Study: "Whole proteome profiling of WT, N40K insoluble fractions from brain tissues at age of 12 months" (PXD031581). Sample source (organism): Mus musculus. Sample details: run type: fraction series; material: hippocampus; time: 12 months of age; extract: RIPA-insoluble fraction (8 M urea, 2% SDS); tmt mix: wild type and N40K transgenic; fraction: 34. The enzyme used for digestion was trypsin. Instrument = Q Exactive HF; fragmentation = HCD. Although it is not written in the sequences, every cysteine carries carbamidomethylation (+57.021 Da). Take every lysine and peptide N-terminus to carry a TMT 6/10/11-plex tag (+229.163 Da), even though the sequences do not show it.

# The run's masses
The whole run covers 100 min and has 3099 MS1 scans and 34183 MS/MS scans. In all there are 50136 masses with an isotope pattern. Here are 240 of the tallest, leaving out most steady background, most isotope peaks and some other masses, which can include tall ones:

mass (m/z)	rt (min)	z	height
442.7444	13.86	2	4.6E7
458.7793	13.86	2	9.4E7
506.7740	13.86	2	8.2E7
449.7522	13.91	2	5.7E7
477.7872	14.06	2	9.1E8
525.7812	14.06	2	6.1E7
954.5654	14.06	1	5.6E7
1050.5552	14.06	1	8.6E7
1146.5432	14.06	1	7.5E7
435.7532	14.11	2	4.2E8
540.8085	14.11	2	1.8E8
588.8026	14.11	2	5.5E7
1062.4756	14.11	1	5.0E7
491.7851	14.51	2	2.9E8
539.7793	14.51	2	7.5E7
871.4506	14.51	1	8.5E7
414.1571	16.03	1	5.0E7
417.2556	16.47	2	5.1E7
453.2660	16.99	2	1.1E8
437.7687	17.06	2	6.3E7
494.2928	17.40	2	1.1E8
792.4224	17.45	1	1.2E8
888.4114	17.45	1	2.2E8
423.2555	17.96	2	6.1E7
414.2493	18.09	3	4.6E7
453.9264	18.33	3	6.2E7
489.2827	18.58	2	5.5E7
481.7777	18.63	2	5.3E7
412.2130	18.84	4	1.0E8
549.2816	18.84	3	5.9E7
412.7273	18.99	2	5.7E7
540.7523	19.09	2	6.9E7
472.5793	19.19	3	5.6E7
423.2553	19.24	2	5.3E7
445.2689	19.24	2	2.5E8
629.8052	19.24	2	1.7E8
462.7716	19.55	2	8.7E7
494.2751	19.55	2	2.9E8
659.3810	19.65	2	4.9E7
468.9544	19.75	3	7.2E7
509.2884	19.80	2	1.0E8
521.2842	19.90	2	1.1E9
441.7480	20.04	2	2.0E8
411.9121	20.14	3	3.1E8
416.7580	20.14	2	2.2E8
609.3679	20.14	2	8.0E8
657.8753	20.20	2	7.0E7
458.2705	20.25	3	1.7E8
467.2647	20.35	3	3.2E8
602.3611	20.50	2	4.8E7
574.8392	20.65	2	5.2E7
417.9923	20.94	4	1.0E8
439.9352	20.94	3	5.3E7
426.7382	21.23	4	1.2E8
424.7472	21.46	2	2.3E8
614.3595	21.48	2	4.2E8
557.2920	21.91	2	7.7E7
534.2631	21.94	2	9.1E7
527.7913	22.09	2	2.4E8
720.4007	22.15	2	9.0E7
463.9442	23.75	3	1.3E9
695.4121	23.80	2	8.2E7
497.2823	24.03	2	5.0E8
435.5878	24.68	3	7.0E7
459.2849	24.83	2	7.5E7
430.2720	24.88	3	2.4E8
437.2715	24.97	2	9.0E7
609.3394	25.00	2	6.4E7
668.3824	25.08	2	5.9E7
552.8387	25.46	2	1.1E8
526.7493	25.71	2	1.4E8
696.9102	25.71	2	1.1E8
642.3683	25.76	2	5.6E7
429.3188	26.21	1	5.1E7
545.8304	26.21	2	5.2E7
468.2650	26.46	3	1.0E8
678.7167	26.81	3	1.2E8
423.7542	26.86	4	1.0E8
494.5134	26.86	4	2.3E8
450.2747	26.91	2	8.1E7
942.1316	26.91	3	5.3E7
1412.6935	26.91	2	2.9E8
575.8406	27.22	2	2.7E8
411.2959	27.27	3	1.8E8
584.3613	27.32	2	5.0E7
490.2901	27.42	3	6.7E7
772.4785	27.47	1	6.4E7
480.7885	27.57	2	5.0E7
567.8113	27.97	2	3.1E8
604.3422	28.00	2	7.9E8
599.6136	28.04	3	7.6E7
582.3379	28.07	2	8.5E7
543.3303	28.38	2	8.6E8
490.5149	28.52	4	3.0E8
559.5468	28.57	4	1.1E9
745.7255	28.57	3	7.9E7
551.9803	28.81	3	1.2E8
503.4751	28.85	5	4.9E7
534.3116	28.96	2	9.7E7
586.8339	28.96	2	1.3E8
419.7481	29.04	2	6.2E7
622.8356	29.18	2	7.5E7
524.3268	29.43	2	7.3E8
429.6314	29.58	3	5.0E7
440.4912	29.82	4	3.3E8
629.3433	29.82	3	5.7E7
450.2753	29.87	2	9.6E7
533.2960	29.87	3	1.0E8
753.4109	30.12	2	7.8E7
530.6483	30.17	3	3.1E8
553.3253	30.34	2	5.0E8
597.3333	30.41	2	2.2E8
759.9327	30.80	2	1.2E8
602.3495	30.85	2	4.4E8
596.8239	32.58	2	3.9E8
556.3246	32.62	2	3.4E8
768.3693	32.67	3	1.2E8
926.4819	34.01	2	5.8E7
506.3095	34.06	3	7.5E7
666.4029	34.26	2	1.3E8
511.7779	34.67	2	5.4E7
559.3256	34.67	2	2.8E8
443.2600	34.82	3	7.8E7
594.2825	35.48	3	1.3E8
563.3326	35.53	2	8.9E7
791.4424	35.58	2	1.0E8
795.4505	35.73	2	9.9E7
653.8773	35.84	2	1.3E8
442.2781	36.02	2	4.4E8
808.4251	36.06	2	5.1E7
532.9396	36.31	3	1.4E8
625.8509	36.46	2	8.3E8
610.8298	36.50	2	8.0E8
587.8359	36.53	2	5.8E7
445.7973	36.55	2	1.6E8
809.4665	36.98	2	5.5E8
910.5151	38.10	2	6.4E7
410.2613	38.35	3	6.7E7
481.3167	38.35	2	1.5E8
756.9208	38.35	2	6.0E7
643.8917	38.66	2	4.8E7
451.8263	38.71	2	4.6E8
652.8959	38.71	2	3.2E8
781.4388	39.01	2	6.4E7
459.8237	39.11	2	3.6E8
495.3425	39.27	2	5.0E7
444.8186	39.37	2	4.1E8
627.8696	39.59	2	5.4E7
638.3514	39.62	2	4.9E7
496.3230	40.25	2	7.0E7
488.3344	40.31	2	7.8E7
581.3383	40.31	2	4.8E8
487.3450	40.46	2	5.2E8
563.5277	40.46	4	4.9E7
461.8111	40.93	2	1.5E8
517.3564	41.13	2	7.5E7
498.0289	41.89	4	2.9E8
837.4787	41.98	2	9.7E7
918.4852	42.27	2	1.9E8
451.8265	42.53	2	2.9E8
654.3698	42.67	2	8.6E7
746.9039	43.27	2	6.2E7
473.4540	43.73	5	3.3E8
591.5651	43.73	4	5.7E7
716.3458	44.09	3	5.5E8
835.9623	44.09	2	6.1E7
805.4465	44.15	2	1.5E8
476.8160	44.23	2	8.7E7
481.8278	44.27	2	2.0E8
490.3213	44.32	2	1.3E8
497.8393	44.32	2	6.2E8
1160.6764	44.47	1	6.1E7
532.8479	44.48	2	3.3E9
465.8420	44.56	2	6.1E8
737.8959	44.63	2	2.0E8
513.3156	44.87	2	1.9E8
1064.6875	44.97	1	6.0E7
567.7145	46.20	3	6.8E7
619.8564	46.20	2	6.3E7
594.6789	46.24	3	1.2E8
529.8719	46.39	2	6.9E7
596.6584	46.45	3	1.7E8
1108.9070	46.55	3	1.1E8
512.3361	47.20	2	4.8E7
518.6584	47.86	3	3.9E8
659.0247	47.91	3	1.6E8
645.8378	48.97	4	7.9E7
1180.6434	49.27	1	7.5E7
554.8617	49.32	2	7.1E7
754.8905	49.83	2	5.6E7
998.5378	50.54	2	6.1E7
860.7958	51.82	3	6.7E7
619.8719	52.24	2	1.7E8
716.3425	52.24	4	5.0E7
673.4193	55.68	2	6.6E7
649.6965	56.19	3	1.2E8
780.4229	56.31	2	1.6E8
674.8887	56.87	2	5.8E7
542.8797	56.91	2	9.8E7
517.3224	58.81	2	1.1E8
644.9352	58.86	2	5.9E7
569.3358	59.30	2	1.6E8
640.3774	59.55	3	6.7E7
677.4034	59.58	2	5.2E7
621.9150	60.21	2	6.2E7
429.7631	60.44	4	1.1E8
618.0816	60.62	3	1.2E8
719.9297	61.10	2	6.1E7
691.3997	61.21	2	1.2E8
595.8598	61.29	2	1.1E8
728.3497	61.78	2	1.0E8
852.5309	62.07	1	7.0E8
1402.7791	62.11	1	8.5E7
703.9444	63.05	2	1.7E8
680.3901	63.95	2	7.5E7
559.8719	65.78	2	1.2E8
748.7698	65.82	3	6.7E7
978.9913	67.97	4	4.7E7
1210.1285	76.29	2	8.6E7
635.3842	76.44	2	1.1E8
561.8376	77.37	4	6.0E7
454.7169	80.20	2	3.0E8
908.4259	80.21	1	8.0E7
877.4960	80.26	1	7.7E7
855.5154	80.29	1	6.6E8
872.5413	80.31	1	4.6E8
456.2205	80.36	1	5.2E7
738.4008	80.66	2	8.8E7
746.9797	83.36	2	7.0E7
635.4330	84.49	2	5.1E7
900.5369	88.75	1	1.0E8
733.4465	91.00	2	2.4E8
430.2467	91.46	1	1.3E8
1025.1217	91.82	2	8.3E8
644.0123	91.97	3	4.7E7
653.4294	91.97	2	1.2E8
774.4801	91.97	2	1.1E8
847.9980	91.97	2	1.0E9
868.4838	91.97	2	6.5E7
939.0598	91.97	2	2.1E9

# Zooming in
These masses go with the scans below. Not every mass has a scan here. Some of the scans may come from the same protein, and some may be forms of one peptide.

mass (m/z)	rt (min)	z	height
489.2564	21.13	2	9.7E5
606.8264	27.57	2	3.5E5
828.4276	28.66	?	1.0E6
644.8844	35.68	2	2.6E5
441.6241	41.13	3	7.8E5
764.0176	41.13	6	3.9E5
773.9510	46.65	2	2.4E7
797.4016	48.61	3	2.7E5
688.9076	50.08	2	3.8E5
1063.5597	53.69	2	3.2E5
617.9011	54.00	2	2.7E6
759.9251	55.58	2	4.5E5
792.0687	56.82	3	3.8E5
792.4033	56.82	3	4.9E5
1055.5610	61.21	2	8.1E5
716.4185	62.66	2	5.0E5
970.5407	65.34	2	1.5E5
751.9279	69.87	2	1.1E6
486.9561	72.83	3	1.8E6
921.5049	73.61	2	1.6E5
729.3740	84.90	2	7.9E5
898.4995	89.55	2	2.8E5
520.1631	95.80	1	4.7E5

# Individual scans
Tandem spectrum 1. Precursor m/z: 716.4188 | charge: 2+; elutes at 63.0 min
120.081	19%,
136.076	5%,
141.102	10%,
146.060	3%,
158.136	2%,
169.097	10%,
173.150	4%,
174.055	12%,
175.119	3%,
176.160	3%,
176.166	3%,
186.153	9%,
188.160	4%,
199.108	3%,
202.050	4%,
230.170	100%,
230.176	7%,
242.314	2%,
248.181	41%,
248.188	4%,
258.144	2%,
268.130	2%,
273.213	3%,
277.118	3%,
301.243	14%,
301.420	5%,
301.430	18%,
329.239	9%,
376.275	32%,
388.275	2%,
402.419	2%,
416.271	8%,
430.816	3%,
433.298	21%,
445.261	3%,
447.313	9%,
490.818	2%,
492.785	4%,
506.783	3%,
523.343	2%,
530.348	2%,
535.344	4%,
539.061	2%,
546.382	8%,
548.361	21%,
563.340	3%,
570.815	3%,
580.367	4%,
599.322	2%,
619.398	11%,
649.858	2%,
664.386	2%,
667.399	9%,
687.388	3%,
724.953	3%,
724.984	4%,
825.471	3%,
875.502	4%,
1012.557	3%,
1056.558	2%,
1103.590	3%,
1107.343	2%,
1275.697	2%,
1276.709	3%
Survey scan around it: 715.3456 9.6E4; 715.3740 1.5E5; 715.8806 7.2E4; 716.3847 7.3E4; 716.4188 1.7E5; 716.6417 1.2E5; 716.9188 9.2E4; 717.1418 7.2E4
Interpreted peaks: 230.17 = whole tag; 376.28 = y1; 433.30 = y2; 120.08 = F immonium; 301.24 = a1; 329.24 = b1; 667.40 = y4; 416.27 = b2; 580.37 = y3; 535.34 = a3; 563.34 = b3; 1103.59 = y8; 664.39 = b4; 388.28 = a2; 1056.56 = b8
Possible identities:
  VSFTTSFGK	high, 99%
Protein: Centrosome-associated protein ALMS1 (Alms1, Q8K4E0)

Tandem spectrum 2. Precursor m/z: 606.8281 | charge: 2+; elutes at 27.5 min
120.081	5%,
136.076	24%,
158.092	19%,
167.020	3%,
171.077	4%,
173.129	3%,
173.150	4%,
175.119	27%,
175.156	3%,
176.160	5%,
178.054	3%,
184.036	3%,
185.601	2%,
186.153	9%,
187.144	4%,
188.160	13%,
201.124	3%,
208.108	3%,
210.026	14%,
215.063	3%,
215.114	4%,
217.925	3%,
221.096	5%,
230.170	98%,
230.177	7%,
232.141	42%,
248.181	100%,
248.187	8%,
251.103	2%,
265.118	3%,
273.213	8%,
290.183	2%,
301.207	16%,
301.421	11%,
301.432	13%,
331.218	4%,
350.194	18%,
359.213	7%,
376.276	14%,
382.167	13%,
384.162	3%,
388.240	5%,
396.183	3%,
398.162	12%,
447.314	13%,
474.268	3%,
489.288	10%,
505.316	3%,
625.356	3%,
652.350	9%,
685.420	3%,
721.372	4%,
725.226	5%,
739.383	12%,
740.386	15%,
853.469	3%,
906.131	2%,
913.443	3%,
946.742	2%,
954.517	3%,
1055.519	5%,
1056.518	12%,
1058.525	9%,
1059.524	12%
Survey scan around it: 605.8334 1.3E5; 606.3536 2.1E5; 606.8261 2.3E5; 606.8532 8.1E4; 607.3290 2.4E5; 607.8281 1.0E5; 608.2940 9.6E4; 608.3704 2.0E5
Interpreted peaks: 230.17 = whole tag; 232.14 = y2; 175.12 = y1; 136.08 = Y immonium; 158.09 = y1-NH3; 301.21 = b1; 739.38 = b5; 489.29 = b3; 652.35 = b4; 273.21 = a1; 388.24 = b2; 215.11 = y2-NH3; 721.37 = b5-H2O; 474.27 = y4
Possible identities:
  ASTYSLEGR	high, 99%
Protein: NHS-like protein 1 (Nhsl1, Q8CAF4)

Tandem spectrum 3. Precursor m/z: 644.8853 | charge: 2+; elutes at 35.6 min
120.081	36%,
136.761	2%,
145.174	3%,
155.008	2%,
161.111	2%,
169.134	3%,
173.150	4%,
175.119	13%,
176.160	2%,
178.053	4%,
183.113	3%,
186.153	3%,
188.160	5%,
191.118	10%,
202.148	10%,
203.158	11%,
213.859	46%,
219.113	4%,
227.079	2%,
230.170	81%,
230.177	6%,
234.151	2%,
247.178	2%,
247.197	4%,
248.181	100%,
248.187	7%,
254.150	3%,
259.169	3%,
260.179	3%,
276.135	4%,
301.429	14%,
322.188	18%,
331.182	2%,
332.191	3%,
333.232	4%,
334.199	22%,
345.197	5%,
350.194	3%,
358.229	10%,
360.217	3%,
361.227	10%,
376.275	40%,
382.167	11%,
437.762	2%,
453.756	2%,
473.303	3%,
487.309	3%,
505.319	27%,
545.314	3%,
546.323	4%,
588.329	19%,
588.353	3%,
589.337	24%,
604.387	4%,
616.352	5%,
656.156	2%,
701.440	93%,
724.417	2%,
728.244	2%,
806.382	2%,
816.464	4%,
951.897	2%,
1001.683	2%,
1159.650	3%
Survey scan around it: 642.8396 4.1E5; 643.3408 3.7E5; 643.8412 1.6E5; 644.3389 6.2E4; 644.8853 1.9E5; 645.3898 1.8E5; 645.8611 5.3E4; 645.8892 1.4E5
Interpreted peaks: 701.44 = y4; 230.17 = whole tag; 376.28 = y1; 505.32 = y2; 588.33 = b3; 604.39 = y3; 816.46 = y5; 487.31 = y2-H2O; 473.30 = b2
Possible identities:
  SRDPVEK	medium, 75%
  something else	very low, 25%
Protein: High affinity nerve growth factor receptor (Ntrk1, Q3UFB7), if the peptide is right

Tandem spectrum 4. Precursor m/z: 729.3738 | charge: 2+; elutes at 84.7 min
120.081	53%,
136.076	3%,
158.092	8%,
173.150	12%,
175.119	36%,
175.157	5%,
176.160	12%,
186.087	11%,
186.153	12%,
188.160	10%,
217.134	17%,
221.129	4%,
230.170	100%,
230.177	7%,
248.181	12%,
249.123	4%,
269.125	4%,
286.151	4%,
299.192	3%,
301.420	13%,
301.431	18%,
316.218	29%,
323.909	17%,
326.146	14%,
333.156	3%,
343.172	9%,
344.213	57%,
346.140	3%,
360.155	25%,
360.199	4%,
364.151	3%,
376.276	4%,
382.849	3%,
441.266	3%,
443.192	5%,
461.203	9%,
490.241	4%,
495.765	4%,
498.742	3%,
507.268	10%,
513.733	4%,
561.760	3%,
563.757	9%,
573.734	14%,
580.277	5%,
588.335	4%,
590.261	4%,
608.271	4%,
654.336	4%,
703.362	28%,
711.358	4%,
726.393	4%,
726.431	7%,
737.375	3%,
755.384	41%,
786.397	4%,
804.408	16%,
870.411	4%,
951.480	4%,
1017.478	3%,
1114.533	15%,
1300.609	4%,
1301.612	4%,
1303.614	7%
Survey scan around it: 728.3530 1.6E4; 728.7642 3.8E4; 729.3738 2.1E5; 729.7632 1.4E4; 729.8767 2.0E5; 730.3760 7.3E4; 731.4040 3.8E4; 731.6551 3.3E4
Interpreted peaks: 230.17 = whole tag; 344.21 = b1; 120.08 = F immonium; 755.38 = y6; 175.12 = y1; 316.22 = a1; 703.36 = b4; 360.16 = internal-PFD; 804.41 = b5; 1114.53 = y9; 186.09 = internal-GQ; 507.27 = y4; 461.20 = internal-PFDT; 343.17 = y3-NH3; 158.09 = y1-NH3; 588.34 = b3; 490.24 = y4-NH3; 951.48 = b6; 221.13 = internal-TF-CO; 286.15 = y2-NH3; 608.27 = internal-PFDTF; 870.41 = y7; 786.40 = b5-H2O; 249.12 = internal-TF; 654.34 = y5; 360.20 = y3; 1017.48 = y8; 346.14 = internal-FDT-H2O; 737.38 = y6-H2O; 441.27 = b2; 364.15 = internal-FDT; 333.16 = internal-FGQ
Possible identities:
  NPFDTFFGQR	high, 99%
Protein: DnaJ homolog subfamily B member 1 (Dnajb1, Q9QYJ3)

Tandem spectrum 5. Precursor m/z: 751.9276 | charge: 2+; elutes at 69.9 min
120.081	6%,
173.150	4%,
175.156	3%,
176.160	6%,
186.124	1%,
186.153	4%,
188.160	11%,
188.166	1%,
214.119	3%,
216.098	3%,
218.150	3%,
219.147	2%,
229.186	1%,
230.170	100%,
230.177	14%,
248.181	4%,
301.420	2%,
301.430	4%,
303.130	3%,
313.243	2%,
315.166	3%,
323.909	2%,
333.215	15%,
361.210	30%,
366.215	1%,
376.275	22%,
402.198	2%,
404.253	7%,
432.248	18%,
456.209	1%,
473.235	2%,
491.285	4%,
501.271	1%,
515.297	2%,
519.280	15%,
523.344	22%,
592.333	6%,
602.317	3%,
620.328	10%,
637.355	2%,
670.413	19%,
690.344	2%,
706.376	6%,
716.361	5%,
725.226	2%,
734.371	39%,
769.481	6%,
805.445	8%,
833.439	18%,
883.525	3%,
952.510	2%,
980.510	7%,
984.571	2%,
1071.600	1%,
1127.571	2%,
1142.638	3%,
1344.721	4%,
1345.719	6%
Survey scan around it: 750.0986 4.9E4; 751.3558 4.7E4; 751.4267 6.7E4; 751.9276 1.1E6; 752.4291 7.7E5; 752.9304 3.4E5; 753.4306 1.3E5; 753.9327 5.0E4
Interpreted peaks: 230.17 = whole tag; 734.37 = b5; 361.21 = b1; 376.28 = y1; 523.34 = y2; 670.41 = y3; 833.44 = b6; 432.25 = b2; 333.22 = a1; 519.28 = b3; 620.33 = b4; 805.45 = a6; 980.51 = b7; 404.25 = a2; 769.48 = y4; 706.38 = a5; 592.33 = a4; 120.08 = F immonium; 716.36 = b5-H2O; 491.29 = a3; 1142.64 = y8; 883.53 = y5; 303.13 = internal-STN; 216.10 = internal-TN; 315.17 = internal-TNV; 214.12 = internal-NV; 602.32 = b4-H2O; 402.20 = internal-STNV; 1127.57 = b8; 984.57 = y6; 952.51 = a7; 186.12 = internal-NV-CO; 501.27 = b3-H2O; 1071.60 = y7
Possible identities:
  MASTNVFFK	high, 99%
Protein: CD109 antigen (Cd109, Q8R422)

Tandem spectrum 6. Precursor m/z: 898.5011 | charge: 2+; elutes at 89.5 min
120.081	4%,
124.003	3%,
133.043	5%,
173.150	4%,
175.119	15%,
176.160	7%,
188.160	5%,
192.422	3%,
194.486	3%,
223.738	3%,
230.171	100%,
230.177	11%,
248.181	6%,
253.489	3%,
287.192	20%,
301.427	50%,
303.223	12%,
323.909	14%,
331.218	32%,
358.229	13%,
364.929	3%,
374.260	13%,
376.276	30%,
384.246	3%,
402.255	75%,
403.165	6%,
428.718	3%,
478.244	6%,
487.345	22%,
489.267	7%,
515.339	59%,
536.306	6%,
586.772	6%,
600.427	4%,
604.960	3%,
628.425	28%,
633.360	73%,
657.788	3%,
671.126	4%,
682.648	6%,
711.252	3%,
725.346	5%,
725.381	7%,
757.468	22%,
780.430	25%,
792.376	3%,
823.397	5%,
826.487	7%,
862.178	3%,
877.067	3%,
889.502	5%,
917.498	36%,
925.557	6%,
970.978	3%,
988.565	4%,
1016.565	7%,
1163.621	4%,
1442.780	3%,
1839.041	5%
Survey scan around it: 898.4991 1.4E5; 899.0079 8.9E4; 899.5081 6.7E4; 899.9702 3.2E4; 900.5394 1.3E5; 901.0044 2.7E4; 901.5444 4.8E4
Interpreted peaks: 230.17 = whole tag; 402.26 = b2; 633.36 = y3; 515.34 = b3; 917.50 = b6; 331.22 = b1; 376.28 = y1; 628.43 = b4; 780.43 = y4; 487.35 = a3; 757.47 = b5; 374.26 = a2; 303.22 = a1; 1016.57 = b7; 536.31 = y2; 403.17 = internal-LEC; 133.04 = C(cam) immonium; 889.50 = a6; 600.43 = a4; 120.08 = F immonium; 988.57 = a7; 384.25 = b2-H2O
Possible identities:
  TAILECVFPCK	high, 99%
Protein: Spermatogenesis associated 6-like protein (Spata6l, B2RV46)

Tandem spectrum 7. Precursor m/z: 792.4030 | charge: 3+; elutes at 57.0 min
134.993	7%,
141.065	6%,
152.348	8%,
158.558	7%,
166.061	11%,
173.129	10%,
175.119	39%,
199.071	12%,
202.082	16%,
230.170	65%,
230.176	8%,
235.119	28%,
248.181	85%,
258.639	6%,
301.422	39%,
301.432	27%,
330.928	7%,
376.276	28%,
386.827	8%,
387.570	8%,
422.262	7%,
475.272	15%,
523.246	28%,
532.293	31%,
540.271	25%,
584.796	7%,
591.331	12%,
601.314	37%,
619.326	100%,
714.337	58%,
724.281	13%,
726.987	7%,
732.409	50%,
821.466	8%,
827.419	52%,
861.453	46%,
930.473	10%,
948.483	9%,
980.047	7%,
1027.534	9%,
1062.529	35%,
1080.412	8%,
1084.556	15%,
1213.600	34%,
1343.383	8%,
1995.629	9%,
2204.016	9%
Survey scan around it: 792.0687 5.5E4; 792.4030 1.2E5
Interpreted peaks: 619.33 = b5; 230.17 = whole tag; 714.34 = y6; 827.42 = y7; 732.41 = b6; 861.45 = b7; 175.12 = y1; 601.31 = b5-H2O; 1062.53 = b9; 1213.60 = y11; 532.29 = b4; 523.25 = y4-NH3; 235.12 = internal-PH; 540.27 = y4; 202.08 = internal-SN; 475.27 = b3; 1084.56 = y10; 591.33 = a5; 930.47 = b8-H2O; 948.48 = b8; 1027.53 = y9
Possible identities:
  SSAGSLESNVEGSIISSPHMR with an M+1 precursor	high, 99%
Protein: IQ motif and Sec7 domain 1 (Iqsec1, E9PUA3)

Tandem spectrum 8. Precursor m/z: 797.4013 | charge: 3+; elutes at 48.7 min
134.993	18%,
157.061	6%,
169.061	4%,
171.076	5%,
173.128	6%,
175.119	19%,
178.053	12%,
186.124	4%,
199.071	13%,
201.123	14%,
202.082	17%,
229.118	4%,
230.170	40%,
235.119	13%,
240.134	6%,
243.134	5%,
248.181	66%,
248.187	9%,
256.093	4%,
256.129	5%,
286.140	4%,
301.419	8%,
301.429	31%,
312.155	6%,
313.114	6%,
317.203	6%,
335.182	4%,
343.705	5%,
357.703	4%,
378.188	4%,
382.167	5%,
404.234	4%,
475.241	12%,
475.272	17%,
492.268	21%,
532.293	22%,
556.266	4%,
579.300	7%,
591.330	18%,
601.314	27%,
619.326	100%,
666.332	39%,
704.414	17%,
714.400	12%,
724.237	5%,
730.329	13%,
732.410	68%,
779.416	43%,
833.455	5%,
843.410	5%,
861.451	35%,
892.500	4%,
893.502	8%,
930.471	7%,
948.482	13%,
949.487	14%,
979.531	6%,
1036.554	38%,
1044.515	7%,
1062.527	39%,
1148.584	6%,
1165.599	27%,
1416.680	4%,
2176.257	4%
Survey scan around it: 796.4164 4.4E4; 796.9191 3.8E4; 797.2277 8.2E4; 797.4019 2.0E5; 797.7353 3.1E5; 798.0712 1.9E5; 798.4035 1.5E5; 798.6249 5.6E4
Interpreted peaks: 619.33 = b5; 732.41 = b6; 779.42 = y7-CH4SO; 230.17 = whole tag; 666.33 = y6-CH4SO; 1062.53 = b9; 1036.55 = y10-CH4SO; 861.45 = b7; 601.31 = b5-H2O; 1165.60 = y11-CH4SO; 532.29 = b4; 492.27 = y4-CH4SO; 175.12 = y1; 591.33 = a5; 202.08 = internal-SN; 704.41 = a6; 475.27 = b3; 201.12 = internal-SL; 949.49 = b8 iso1; 235.12 = internal-PH; 730.33 = y6; 948.48 = b8; 714.40 = b6-H2O; 579.30 = y5-CH4SO; 930.47 = b8-H2O; 1044.52 = b9-H2O; 173.13 = internal-SL-CO; 317.20 = b1; 979.53 = y9-CH4SO; 833.46 = a7; 243.13 = internal-LE; 843.41 = y7; 556.27 = y4; 892.50 = y8-CH4SO; 229.12 = internal-VE; 1416.68 = b13-H2O; 404.23 = b2; 286.14 = internal-VEG
Possible identities:
  SSAGSLESNVEGSIISSPHM[Oxidation]R	high, 99%
Protein: IQ motif and Sec7 domain 1 (Iqsec1, E9PUA3)

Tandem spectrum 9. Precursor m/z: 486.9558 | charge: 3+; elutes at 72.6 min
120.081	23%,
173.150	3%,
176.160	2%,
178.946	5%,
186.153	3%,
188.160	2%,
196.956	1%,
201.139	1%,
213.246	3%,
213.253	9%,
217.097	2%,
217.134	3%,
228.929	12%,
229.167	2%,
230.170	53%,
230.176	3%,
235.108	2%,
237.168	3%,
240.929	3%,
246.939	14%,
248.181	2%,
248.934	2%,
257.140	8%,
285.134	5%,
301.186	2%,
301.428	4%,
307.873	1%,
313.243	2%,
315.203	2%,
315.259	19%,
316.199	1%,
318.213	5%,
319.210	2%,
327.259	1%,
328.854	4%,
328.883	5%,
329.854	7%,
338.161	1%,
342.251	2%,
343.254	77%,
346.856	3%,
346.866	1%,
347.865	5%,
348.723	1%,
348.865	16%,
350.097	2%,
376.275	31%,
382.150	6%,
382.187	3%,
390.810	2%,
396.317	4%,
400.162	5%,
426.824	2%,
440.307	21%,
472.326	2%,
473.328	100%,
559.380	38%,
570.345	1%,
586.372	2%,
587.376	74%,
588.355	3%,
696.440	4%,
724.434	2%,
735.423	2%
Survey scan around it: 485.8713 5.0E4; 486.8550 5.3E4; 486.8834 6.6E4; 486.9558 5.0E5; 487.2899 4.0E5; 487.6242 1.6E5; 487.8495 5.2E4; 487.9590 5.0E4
Interpreted peaks: 473.33 = y2; 343.25 = b1; 587.38 = b3; 230.17 = whole tag; 559.38 = a3; 376.28 = y1; 120.08 = F immonium; 440.31 = b2; 315.26 = a1; 257.14 = internal-FH-CO; 400.16 = internal-HFD; 285.13 = internal-FH; 696.44 = a4; 382.19 = internal-PFH; 588.36 = y3; 237.17 = y2++; 724.43 = b4; 735.42 = y4; 570.35 = y3-H2O
Possible identities:
  LPFHFDPK	high, 99%
Protein: Unconventional myosin-Vb (Myo5b, P21271)

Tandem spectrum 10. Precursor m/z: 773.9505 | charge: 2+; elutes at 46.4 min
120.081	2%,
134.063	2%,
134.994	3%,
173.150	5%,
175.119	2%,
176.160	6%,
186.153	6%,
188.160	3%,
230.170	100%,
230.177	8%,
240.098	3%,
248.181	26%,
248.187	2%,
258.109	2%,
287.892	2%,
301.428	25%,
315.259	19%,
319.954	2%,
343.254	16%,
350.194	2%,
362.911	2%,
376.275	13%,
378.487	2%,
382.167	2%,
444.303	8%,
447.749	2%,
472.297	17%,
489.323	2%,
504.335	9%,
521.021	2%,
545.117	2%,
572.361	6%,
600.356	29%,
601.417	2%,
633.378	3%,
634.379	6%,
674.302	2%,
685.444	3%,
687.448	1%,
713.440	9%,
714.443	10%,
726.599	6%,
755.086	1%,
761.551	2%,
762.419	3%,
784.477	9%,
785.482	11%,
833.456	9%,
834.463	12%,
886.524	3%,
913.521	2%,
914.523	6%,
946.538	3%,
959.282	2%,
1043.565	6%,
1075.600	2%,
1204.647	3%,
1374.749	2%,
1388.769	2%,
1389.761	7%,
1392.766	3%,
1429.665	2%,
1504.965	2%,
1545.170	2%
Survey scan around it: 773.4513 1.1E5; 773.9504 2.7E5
Interpreted peaks: 230.17 = whole tag; 600.36 = b3; 315.26 = a1; 472.30 = b2; 343.25 = b1; 376.28 = y1; 834.46 = y5 iso1; 785.48 = b5 iso1; 714.44 = b4 iso1; 833.46 = y5; 784.48 = b5; 713.44 = b4; 504.34 = y2; 444.30 = a2; 914.52 = b6 iso1; 572.36 = a3; 634.38 = y3 iso1; 946.54 = y6; 762.42 = y4; 685.44 = a4; 633.38 = y3; 913.52 = b6
Possible identities:
  LEQIAEEQK with an M+1 precursor	fairly high, 90%
Protein: RNA-binding protein Raly (Raly, Q64012)

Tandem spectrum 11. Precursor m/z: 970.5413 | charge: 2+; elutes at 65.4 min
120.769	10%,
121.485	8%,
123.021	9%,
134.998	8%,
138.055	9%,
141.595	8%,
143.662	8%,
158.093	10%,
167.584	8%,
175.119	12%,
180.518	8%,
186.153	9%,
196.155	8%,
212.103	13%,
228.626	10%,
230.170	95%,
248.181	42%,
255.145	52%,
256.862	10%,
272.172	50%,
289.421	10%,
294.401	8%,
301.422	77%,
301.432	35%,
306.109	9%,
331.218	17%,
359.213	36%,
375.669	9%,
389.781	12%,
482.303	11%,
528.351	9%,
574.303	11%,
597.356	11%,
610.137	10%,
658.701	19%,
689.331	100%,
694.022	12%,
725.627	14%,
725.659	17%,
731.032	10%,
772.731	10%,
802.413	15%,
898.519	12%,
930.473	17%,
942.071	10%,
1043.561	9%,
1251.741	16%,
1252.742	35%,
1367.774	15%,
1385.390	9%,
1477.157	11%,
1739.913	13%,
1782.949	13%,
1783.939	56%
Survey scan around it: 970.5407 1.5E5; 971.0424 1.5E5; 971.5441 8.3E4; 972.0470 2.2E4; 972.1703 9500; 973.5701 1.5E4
Interpreted peaks: 689.33 = b4; 230.17 = whole tag; 255.15 = y2-NH3; 272.17 = y2; 359.21 = b1; 331.22 = a1; 930.47 = b6; 1251.74 = y12; 802.41 = b5; 212.10 = internal-GPG; 175.12 = y1; 574.30 = b3; 158.09 = y1-NH3; 1043.56 = b7
Possible identities:
  ENTDIQLTVTGPGIPR	high, 99%
Protein: CD109 antigen (Cd109, Q8R422)

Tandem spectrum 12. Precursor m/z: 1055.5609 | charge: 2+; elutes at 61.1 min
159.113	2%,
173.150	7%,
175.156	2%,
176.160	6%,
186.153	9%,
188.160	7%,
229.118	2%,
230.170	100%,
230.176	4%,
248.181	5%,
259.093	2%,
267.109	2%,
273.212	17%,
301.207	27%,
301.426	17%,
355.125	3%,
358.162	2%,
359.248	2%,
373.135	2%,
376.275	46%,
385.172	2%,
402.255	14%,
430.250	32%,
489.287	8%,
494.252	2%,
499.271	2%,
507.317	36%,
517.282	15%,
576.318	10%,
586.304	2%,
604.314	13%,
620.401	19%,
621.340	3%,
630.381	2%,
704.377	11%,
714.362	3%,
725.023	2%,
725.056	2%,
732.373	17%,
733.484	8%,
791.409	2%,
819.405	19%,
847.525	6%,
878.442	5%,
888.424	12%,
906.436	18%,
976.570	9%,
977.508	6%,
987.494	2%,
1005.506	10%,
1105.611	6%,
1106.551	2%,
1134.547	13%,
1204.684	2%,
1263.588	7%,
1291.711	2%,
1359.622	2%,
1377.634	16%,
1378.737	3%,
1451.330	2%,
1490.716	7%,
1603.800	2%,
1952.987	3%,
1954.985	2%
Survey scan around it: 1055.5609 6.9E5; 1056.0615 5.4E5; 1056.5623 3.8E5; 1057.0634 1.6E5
Interpreted peaks: 230.17 = whole tag; 376.28 = y1; 507.32 = y2; 430.25 = b2; 301.21 = b1; 620.40 = y3; 819.41 = b6; 906.44 = b7; 732.37 = b5; 273.21 = a1; 1377.63 = b11; 517.28 = b3; 402.26 = a2; 1134.55 = b9; 604.31 = b4; 888.42 = b7-H2O; 704.38 = a5; 576.32 = a4; 1005.51 = b8; 976.57 = y6; 489.29 = a3; 733.48 = y4; 1263.59 = b10; 1490.72 = b12; 977.51 = a8; 1105.61 = y7; 847.53 = y5; 878.44 = a7; 355.13 = internal-EEN-H2O; 1378.74 = y10; 714.36 = b5-H2O; 499.27 = b3-H2O; 791.41 = a6; 229.12 = internal-VE; 1291.71 = y9; 987.49 = b8-H2O; 1359.62 = b11-H2O; 1603.80 = b13; 259.09 = internal-EE; 586.30 = b4-H2O; 1204.68 = y8; 373.14 = internal-EEN; 1106.55 = a9; 359.25 = y1-NH3; 358.16 = internal-VEE
Possible identities:
  AESSQSSVEENLLMK	high, 99%
Protein: Unconventional myosin-Vb (Myo5b, P21271)

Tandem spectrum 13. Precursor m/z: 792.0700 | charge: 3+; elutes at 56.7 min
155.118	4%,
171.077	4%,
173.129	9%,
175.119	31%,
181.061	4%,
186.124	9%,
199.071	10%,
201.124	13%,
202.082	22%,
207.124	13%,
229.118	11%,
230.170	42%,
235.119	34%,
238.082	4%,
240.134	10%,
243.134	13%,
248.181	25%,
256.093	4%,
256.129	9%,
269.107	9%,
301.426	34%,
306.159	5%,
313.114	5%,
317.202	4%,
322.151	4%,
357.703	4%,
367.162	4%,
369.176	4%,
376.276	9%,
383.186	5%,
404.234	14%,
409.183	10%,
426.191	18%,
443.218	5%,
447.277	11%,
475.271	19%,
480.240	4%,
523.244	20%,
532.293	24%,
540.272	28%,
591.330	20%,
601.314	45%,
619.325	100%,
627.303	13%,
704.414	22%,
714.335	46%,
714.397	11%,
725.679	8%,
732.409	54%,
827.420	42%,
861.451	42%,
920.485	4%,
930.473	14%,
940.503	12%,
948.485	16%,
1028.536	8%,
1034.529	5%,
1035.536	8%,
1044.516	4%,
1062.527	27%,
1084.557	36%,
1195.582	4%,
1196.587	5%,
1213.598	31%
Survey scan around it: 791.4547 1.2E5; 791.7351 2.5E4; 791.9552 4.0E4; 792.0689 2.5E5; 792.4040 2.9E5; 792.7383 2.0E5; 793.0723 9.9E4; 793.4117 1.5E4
Compared with scan 8, this peptide measures about 15.99 Da lighter. Recurring here: that scan's b3, b4, b5, b6, b7, b8, b9 and y1. Shifted by that mass: that scan's y4 to 540.27, y6 to 714.34, y7 to 827.42.
Interpreted peaks: 619.33 = b5; 732.41 = b6; 714.34 = y6; 601.31 = b5-H2O; 827.42 = y7; 861.45 = b7; 230.17 = whole tag; 1084.56 = y10; 235.12 = internal-PH; 175.12 = y1; 1213.60 = y11; 540.27 = y4; 1062.53 = b9; 532.29 = b4; 202.08 = internal-SN; 704.41 = a6; 523.24 = y4-NH3; 591.33 = a5; 475.27 = b3; 426.19 = y3-NH3; 948.49 = b8; 930.47 = b8-H2O; 404.23 = b2; 627.30 = y5; 201.12 = internal-SL; 207.12 = internal-PH-CO; 243.13 = internal-LE; 940.50 = y8; 447.28 = a3; 229.12 = internal-VE; 714.40 = b6-H2O; 409.18 = internal-SSPH; 269.11 = internal-HM; 173.13 = internal-SL-CO; 1034.53 = a9; 1196.59 = y11-H2O iso1; 443.22 = y3; 306.16 = y2; 317.20 = b1; 1044.52 = b9-H2O; 920.49 = a8; 322.15 = internal-SPH; 1195.58 = y11-H2O
Possible identities:
  SSAGSLESNVEGSIISSPHMR	high, 99%
Protein: IQ motif and Sec7 domain 1 (Iqsec1, E9PUA3)

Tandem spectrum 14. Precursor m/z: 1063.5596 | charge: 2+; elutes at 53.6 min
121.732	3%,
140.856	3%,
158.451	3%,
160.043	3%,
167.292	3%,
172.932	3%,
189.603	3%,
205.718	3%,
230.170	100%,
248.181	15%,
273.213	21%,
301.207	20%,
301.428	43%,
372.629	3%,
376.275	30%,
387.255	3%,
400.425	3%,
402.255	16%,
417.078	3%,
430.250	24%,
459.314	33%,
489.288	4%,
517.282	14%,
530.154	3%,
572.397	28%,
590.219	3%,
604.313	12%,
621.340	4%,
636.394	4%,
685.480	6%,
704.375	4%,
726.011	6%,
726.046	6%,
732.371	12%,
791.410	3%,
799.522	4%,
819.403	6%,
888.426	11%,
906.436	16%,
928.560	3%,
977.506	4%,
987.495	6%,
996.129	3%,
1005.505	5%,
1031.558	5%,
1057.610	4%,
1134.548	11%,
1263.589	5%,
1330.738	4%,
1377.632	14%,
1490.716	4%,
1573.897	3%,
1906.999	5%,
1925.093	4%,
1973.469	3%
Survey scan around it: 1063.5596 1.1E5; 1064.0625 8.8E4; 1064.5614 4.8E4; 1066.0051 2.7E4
Relative to scan 12, this peptide measures about 16.00 Da heavier. The peaks in common include that scan's b6, b7, b8, b9, b10, b11, b12 and y1. Shifted by that mass: that scan's y3 to 636.39.
Interpreted peaks: 230.17 = whole tag; 459.31 = y2-CH4SO; 376.28 = y1; 572.40 = y3-CH4SO; 430.25 = b2; 273.21 = a1; 301.21 = b1; 906.44 = b7; 402.26 = a2; 1377.63 = b11; 517.28 = b3; 604.31 = b4; 732.37 = b5; 888.43 = b7-H2O; 1134.55 = b9; 987.50 = b8-H2O; 819.40 = b6; 685.48 = y4-CH4SO; 1031.56 = prec-CH4SO++; 1263.59 = b10; 1005.51 = b8; 1490.72 = b12; 489.29 = a3; 799.52 = y5-CH4SO; 704.38 = a5; 1057.61 = y7-CH4SO; 977.51 = a8; 636.39 = y3; 1330.74 = y10-CH4SO; 791.41 = a6; 928.56 = y6-CH4SO
Possible identities:
  AESSQSSVEENLLM[Oxidation]K	high, 99%
Protein: Unconventional myosin-Vb (Myo5b, P21271)

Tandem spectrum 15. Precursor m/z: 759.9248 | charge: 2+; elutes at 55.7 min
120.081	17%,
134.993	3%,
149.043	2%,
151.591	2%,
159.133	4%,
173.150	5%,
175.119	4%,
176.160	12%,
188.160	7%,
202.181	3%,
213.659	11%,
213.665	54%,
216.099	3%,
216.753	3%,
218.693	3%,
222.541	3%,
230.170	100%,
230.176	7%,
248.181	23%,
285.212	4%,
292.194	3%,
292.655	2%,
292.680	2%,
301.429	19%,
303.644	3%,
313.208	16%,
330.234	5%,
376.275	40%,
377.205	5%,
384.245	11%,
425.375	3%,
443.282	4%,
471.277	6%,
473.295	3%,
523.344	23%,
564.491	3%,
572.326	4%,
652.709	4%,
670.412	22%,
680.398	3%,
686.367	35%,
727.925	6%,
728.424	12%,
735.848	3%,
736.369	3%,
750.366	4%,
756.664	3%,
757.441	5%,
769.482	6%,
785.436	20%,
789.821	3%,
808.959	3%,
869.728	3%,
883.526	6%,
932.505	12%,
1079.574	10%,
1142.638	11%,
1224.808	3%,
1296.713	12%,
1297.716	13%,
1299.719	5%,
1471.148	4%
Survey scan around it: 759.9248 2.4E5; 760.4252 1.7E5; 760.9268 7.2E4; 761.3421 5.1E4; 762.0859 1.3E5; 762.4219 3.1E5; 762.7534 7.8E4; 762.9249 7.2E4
Compared with scan 5, the neutral mass is about 15.99 Da heavier. The peaks in common include scan 5's y1, y2, y3, y4, y5 and y8. Shifted by that mass: that scan's b1 to 377.21, b5 to 750.37.
Interpreted peaks: 230.17 = whole tag; 376.28 = y1; 686.37 = b5-CH4SO; 523.34 = y2; 670.41 = y3; 785.44 = b6-CH4SO; 120.08 = F immonium; 932.51 = b7-CH4SO; 384.25 = b2-CH4SO; 1142.64 = y8; 1079.57 = b8-CH4SO; 769.48 = y4; 727.93 = prec-CH4SO++; 883.53 = y5; 471.28 = b3-CH4SO; 377.21 = b1; 572.33 = b4-CH4SO; 750.37 = b5
Possible identities:
  M[Oxidation]ASTNVFFK	high, 99%
Protein: CD109 antigen (Cd109, Q8R422)

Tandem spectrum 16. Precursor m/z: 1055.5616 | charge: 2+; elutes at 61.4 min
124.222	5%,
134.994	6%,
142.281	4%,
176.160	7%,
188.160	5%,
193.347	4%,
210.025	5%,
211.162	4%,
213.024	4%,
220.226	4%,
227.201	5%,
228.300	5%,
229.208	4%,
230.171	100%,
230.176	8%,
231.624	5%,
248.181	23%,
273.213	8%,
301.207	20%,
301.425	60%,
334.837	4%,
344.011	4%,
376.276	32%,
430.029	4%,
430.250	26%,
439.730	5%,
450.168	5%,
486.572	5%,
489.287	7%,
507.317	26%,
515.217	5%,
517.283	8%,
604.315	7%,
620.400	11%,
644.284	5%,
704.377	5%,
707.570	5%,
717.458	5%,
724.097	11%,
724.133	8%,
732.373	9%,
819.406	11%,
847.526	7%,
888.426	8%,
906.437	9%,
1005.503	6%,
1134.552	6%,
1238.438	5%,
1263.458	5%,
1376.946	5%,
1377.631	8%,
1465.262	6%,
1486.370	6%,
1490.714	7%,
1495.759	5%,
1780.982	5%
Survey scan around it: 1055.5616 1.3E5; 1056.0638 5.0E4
The same precursor as scan 12 and at about the same time. The peaks in common include scan 12's b8, b9, b11, b12, y1, y2, y3 and y5.
Interpreted peaks: 230.17 = whole tag; 376.28 = y1; 507.32 = y2; 430.25 = b2; 301.21 = b1; 819.41 = b6; 620.40 = y3; 732.37 = b5; 906.44 = b7; 273.21 = a1; 517.28 = b3; 888.43 = b7-H2O; 1377.63 = b11; 1490.71 = b12; 604.32 = b4; 847.53 = y5; 489.29 = a3; 1134.55 = b9; 1005.50 = b8; 704.38 = a5
Possible identities:
  AESSQSSVEENLLMK	high, 99%
Protein: Unconventional myosin-Vb (Myo5b, P21271)

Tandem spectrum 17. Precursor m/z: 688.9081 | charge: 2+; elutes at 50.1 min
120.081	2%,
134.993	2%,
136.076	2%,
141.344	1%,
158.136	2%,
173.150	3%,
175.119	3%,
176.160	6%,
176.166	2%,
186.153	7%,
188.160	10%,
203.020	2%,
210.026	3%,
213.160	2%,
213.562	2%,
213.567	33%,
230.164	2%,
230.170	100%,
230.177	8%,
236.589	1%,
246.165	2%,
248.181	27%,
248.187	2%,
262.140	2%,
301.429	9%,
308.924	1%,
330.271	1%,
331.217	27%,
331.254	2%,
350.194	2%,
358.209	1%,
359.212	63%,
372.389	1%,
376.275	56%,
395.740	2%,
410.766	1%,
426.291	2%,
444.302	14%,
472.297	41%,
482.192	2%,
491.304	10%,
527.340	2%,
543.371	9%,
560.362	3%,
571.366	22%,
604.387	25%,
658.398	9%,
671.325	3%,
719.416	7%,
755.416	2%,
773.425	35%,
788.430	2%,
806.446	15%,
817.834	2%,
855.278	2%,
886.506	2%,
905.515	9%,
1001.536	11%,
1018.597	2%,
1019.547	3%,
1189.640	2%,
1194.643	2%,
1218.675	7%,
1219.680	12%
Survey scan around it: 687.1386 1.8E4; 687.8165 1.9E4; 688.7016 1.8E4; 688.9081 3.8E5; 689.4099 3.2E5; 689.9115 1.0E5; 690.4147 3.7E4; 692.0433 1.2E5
Interpreted peaks: 230.17 = whole tag; 359.21 = b1; 376.28 = y1; 472.30 = b2; 773.43 = b5; 331.22 = a1; 604.39 = y3; 571.37 = b3; 806.45 = y5; 444.30 = a2; 1001.54 = b7; 491.30 = y2; 658.40 = b4; 905.52 = y6; 543.37 = a3; 719.42 = y4; 886.51 = b6; 1018.60 = y7; 213.16 = internal-LV; 755.42 = b5-H2O; 788.43 = y5-H2O
Possible identities:
  ELVSDLDK	high, 99%
Protein: Serine protease inhibitor A3N (Serpina3n, Q91WP6)

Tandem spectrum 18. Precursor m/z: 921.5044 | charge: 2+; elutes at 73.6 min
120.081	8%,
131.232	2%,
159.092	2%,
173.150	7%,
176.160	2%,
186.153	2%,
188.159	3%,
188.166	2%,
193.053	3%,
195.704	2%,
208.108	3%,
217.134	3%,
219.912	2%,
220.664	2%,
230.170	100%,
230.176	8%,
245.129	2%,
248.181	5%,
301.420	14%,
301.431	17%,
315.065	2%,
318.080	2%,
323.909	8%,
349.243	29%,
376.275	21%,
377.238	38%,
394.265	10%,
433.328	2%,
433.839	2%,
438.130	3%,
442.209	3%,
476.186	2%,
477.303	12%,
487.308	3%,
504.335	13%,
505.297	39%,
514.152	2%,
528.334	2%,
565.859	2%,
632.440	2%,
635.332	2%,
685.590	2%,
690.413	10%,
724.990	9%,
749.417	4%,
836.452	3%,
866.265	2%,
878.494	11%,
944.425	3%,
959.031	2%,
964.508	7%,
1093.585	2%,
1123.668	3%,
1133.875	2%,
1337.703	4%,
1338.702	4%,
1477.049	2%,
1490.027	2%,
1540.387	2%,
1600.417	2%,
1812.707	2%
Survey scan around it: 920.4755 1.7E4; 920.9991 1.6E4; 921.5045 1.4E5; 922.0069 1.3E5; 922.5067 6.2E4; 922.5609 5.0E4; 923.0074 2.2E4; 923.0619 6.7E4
Interpreted peaks: 230.17 = whole tag; 505.30 = b2; 377.24 = b1; 349.24 = a1; 376.28 = y1; 504.34 = y2; 477.30 = a2; 878.49 = y5; 690.41 = y3; 120.08 = F immonium; 964.51 = b6; 749.42 = b4; 1338.70 = y9 iso1; 1337.70 = y9; 836.45 = b5; 487.31 = y2-NH3; 217.13 = internal-PF-CO; 1093.59 = y7; 159.09 = W immonium; 245.13 = internal-PF
Possible identities:
  FQPFSQSTWQK	high, 99%
Protein: Spermatogenesis associated 6-like protein (Spata6l, B2RV46)

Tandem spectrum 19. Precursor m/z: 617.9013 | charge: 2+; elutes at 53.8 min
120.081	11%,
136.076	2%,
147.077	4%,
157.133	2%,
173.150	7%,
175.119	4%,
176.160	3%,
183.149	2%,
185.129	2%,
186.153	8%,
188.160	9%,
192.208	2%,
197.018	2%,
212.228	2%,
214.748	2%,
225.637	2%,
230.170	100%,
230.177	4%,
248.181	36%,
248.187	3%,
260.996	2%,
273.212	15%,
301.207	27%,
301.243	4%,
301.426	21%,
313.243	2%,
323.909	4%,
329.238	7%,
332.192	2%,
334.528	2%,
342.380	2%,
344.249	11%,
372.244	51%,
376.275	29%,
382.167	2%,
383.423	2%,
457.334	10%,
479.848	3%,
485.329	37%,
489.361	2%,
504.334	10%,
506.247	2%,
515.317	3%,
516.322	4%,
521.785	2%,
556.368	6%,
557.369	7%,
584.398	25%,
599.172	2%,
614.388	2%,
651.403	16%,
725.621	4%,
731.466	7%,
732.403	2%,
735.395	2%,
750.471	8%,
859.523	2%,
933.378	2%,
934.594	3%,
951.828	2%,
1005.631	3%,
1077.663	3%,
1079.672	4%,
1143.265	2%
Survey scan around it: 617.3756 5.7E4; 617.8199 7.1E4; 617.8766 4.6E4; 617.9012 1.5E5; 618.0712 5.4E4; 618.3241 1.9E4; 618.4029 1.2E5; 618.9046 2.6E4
Interpreted peaks: 230.17 = whole tag; 372.24 = b2; 485.33 = b3; 376.28 = y1; 301.21 = b1; 584.40 = b4; 651.40 = y3; 273.21 = a1; 344.25 = a2; 120.08 = F immonium; 457.33 = a3; 504.33 = y2; 750.47 = y4; 731.47 = b5; 934.59 = y6; 157.13 = internal-AI-CO; 859.52 = b6; 185.13 = internal-AI
Possible identities:
  AAIVFQK	medium, 65%
  AALVFQK	very low, 35%
Protein: Unconventional myosin-Vb (Myo5b, P21271) (or a close relative)

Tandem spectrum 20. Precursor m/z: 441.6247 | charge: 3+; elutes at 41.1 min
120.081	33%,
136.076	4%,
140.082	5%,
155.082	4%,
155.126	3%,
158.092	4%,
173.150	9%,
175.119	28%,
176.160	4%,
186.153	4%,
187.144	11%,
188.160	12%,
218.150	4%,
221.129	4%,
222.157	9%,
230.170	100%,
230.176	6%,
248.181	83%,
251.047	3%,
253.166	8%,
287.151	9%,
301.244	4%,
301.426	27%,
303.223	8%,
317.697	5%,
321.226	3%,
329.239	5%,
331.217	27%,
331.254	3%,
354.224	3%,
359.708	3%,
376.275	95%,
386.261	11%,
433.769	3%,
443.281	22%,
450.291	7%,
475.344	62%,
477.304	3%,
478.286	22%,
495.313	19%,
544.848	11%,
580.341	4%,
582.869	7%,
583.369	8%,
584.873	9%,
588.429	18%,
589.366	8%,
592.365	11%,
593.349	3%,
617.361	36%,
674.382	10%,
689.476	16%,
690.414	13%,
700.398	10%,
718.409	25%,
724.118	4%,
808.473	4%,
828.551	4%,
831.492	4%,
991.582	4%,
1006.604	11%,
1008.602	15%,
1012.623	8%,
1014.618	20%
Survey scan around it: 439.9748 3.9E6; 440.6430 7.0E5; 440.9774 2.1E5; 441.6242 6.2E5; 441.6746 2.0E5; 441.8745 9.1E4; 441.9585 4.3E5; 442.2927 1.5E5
Interpreted peaks: 230.17 = whole tag; 376.28 = y1; 475.34 = y2; 617.36 = b3-NH3; 120.08 = F immonium; 331.22 = b1; 718.41 = b4-NH3; 478.29 = b2; 588.43 = y3; 689.48 = y4; 303.22 = a1; 450.29 = a2; 317.70 = b3++; 828.55 = y5-NH3; 831.49 = b5-NH3; 359.71 = b4-NH3++
Possible identities:
  TFRTLVK	high, 98%
Protein: Voltage-dependent calcium channel subunit alpha-2/delta-1 (Cacna2d1, O08532)

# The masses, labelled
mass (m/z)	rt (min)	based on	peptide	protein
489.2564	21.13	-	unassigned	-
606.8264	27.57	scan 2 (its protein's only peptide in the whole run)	ASTYSLEGR	Nhsl1 (rests on one peptide)
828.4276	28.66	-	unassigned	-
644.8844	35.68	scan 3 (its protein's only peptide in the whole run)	SRDPVEK (uncertain)	Ntrk1, if the peptide is right (rests on one peptide)
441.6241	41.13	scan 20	TFRTLVK	Cacna2d1
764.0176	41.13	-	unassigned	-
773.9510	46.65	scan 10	LEQIAEEQK with an M+1 precursor	Raly
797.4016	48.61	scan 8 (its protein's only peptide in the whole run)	SSAGSLESNVEGSIISSPHM[Oxidation]R	Iqsec1 (rests on one peptide)
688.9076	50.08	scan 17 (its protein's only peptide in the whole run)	ELVSDLDK	Serpina3n (rests on one peptide)
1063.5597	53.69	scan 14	AESSQSSVEENLLM[Oxidation]K	Myo5b
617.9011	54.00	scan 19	AAIVFQK (I or L uncertain)	Myo5b (or a close relative)
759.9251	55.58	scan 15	M[Oxidation]ASTNVFFK	Cd109
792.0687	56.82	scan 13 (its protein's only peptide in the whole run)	SSAGSLESNVEGSIISSPHMR	Iqsec1 (rests on one peptide)
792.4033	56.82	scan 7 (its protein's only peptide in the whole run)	SSAGSLESNVEGSIISSPHMR with an M+1 precursor	Iqsec1 (rests on one peptide)
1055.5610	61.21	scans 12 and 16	AESSQSSVEENLLMK	Myo5b
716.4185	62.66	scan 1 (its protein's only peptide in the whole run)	VSFTTSFGK	Alms1 (rests on one peptide)
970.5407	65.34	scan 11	ENTDIQLTVTGPGIPR	Cd109
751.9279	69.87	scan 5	MASTNVFFK	Cd109
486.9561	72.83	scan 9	LPFHFDPK	Myo5b
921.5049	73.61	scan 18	FQPFSQSTWQK	Spata6l
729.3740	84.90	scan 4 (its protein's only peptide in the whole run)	NPFDTFFGQR	Dnajb1 (rests on one peptide)
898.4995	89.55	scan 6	TAILECVFPCK	Spata6l
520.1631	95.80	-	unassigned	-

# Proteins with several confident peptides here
- Scans 5, 11 and 15: 2 peptides of CD109 antigen (Cd109, Q8R422). These scans cover residues 342-350 and 1202-1217 of its 1442 residues.
- Scans 6 and 18: 2 peptides of Spermatogenesis associated 6-like protein (Spata6l, B2RV46). These scans cover residues 89-99 and 291-301 of its 347 residues.
- Scans 9, 12, 14, 16 and 19: 3 peptides of Unconventional myosin-Vb (Myo5b, P21271). These scans cover residues 666-673, 816-822 and 1045-1059 of its 1818 residues. 1 of the peptides could also come from a close relative.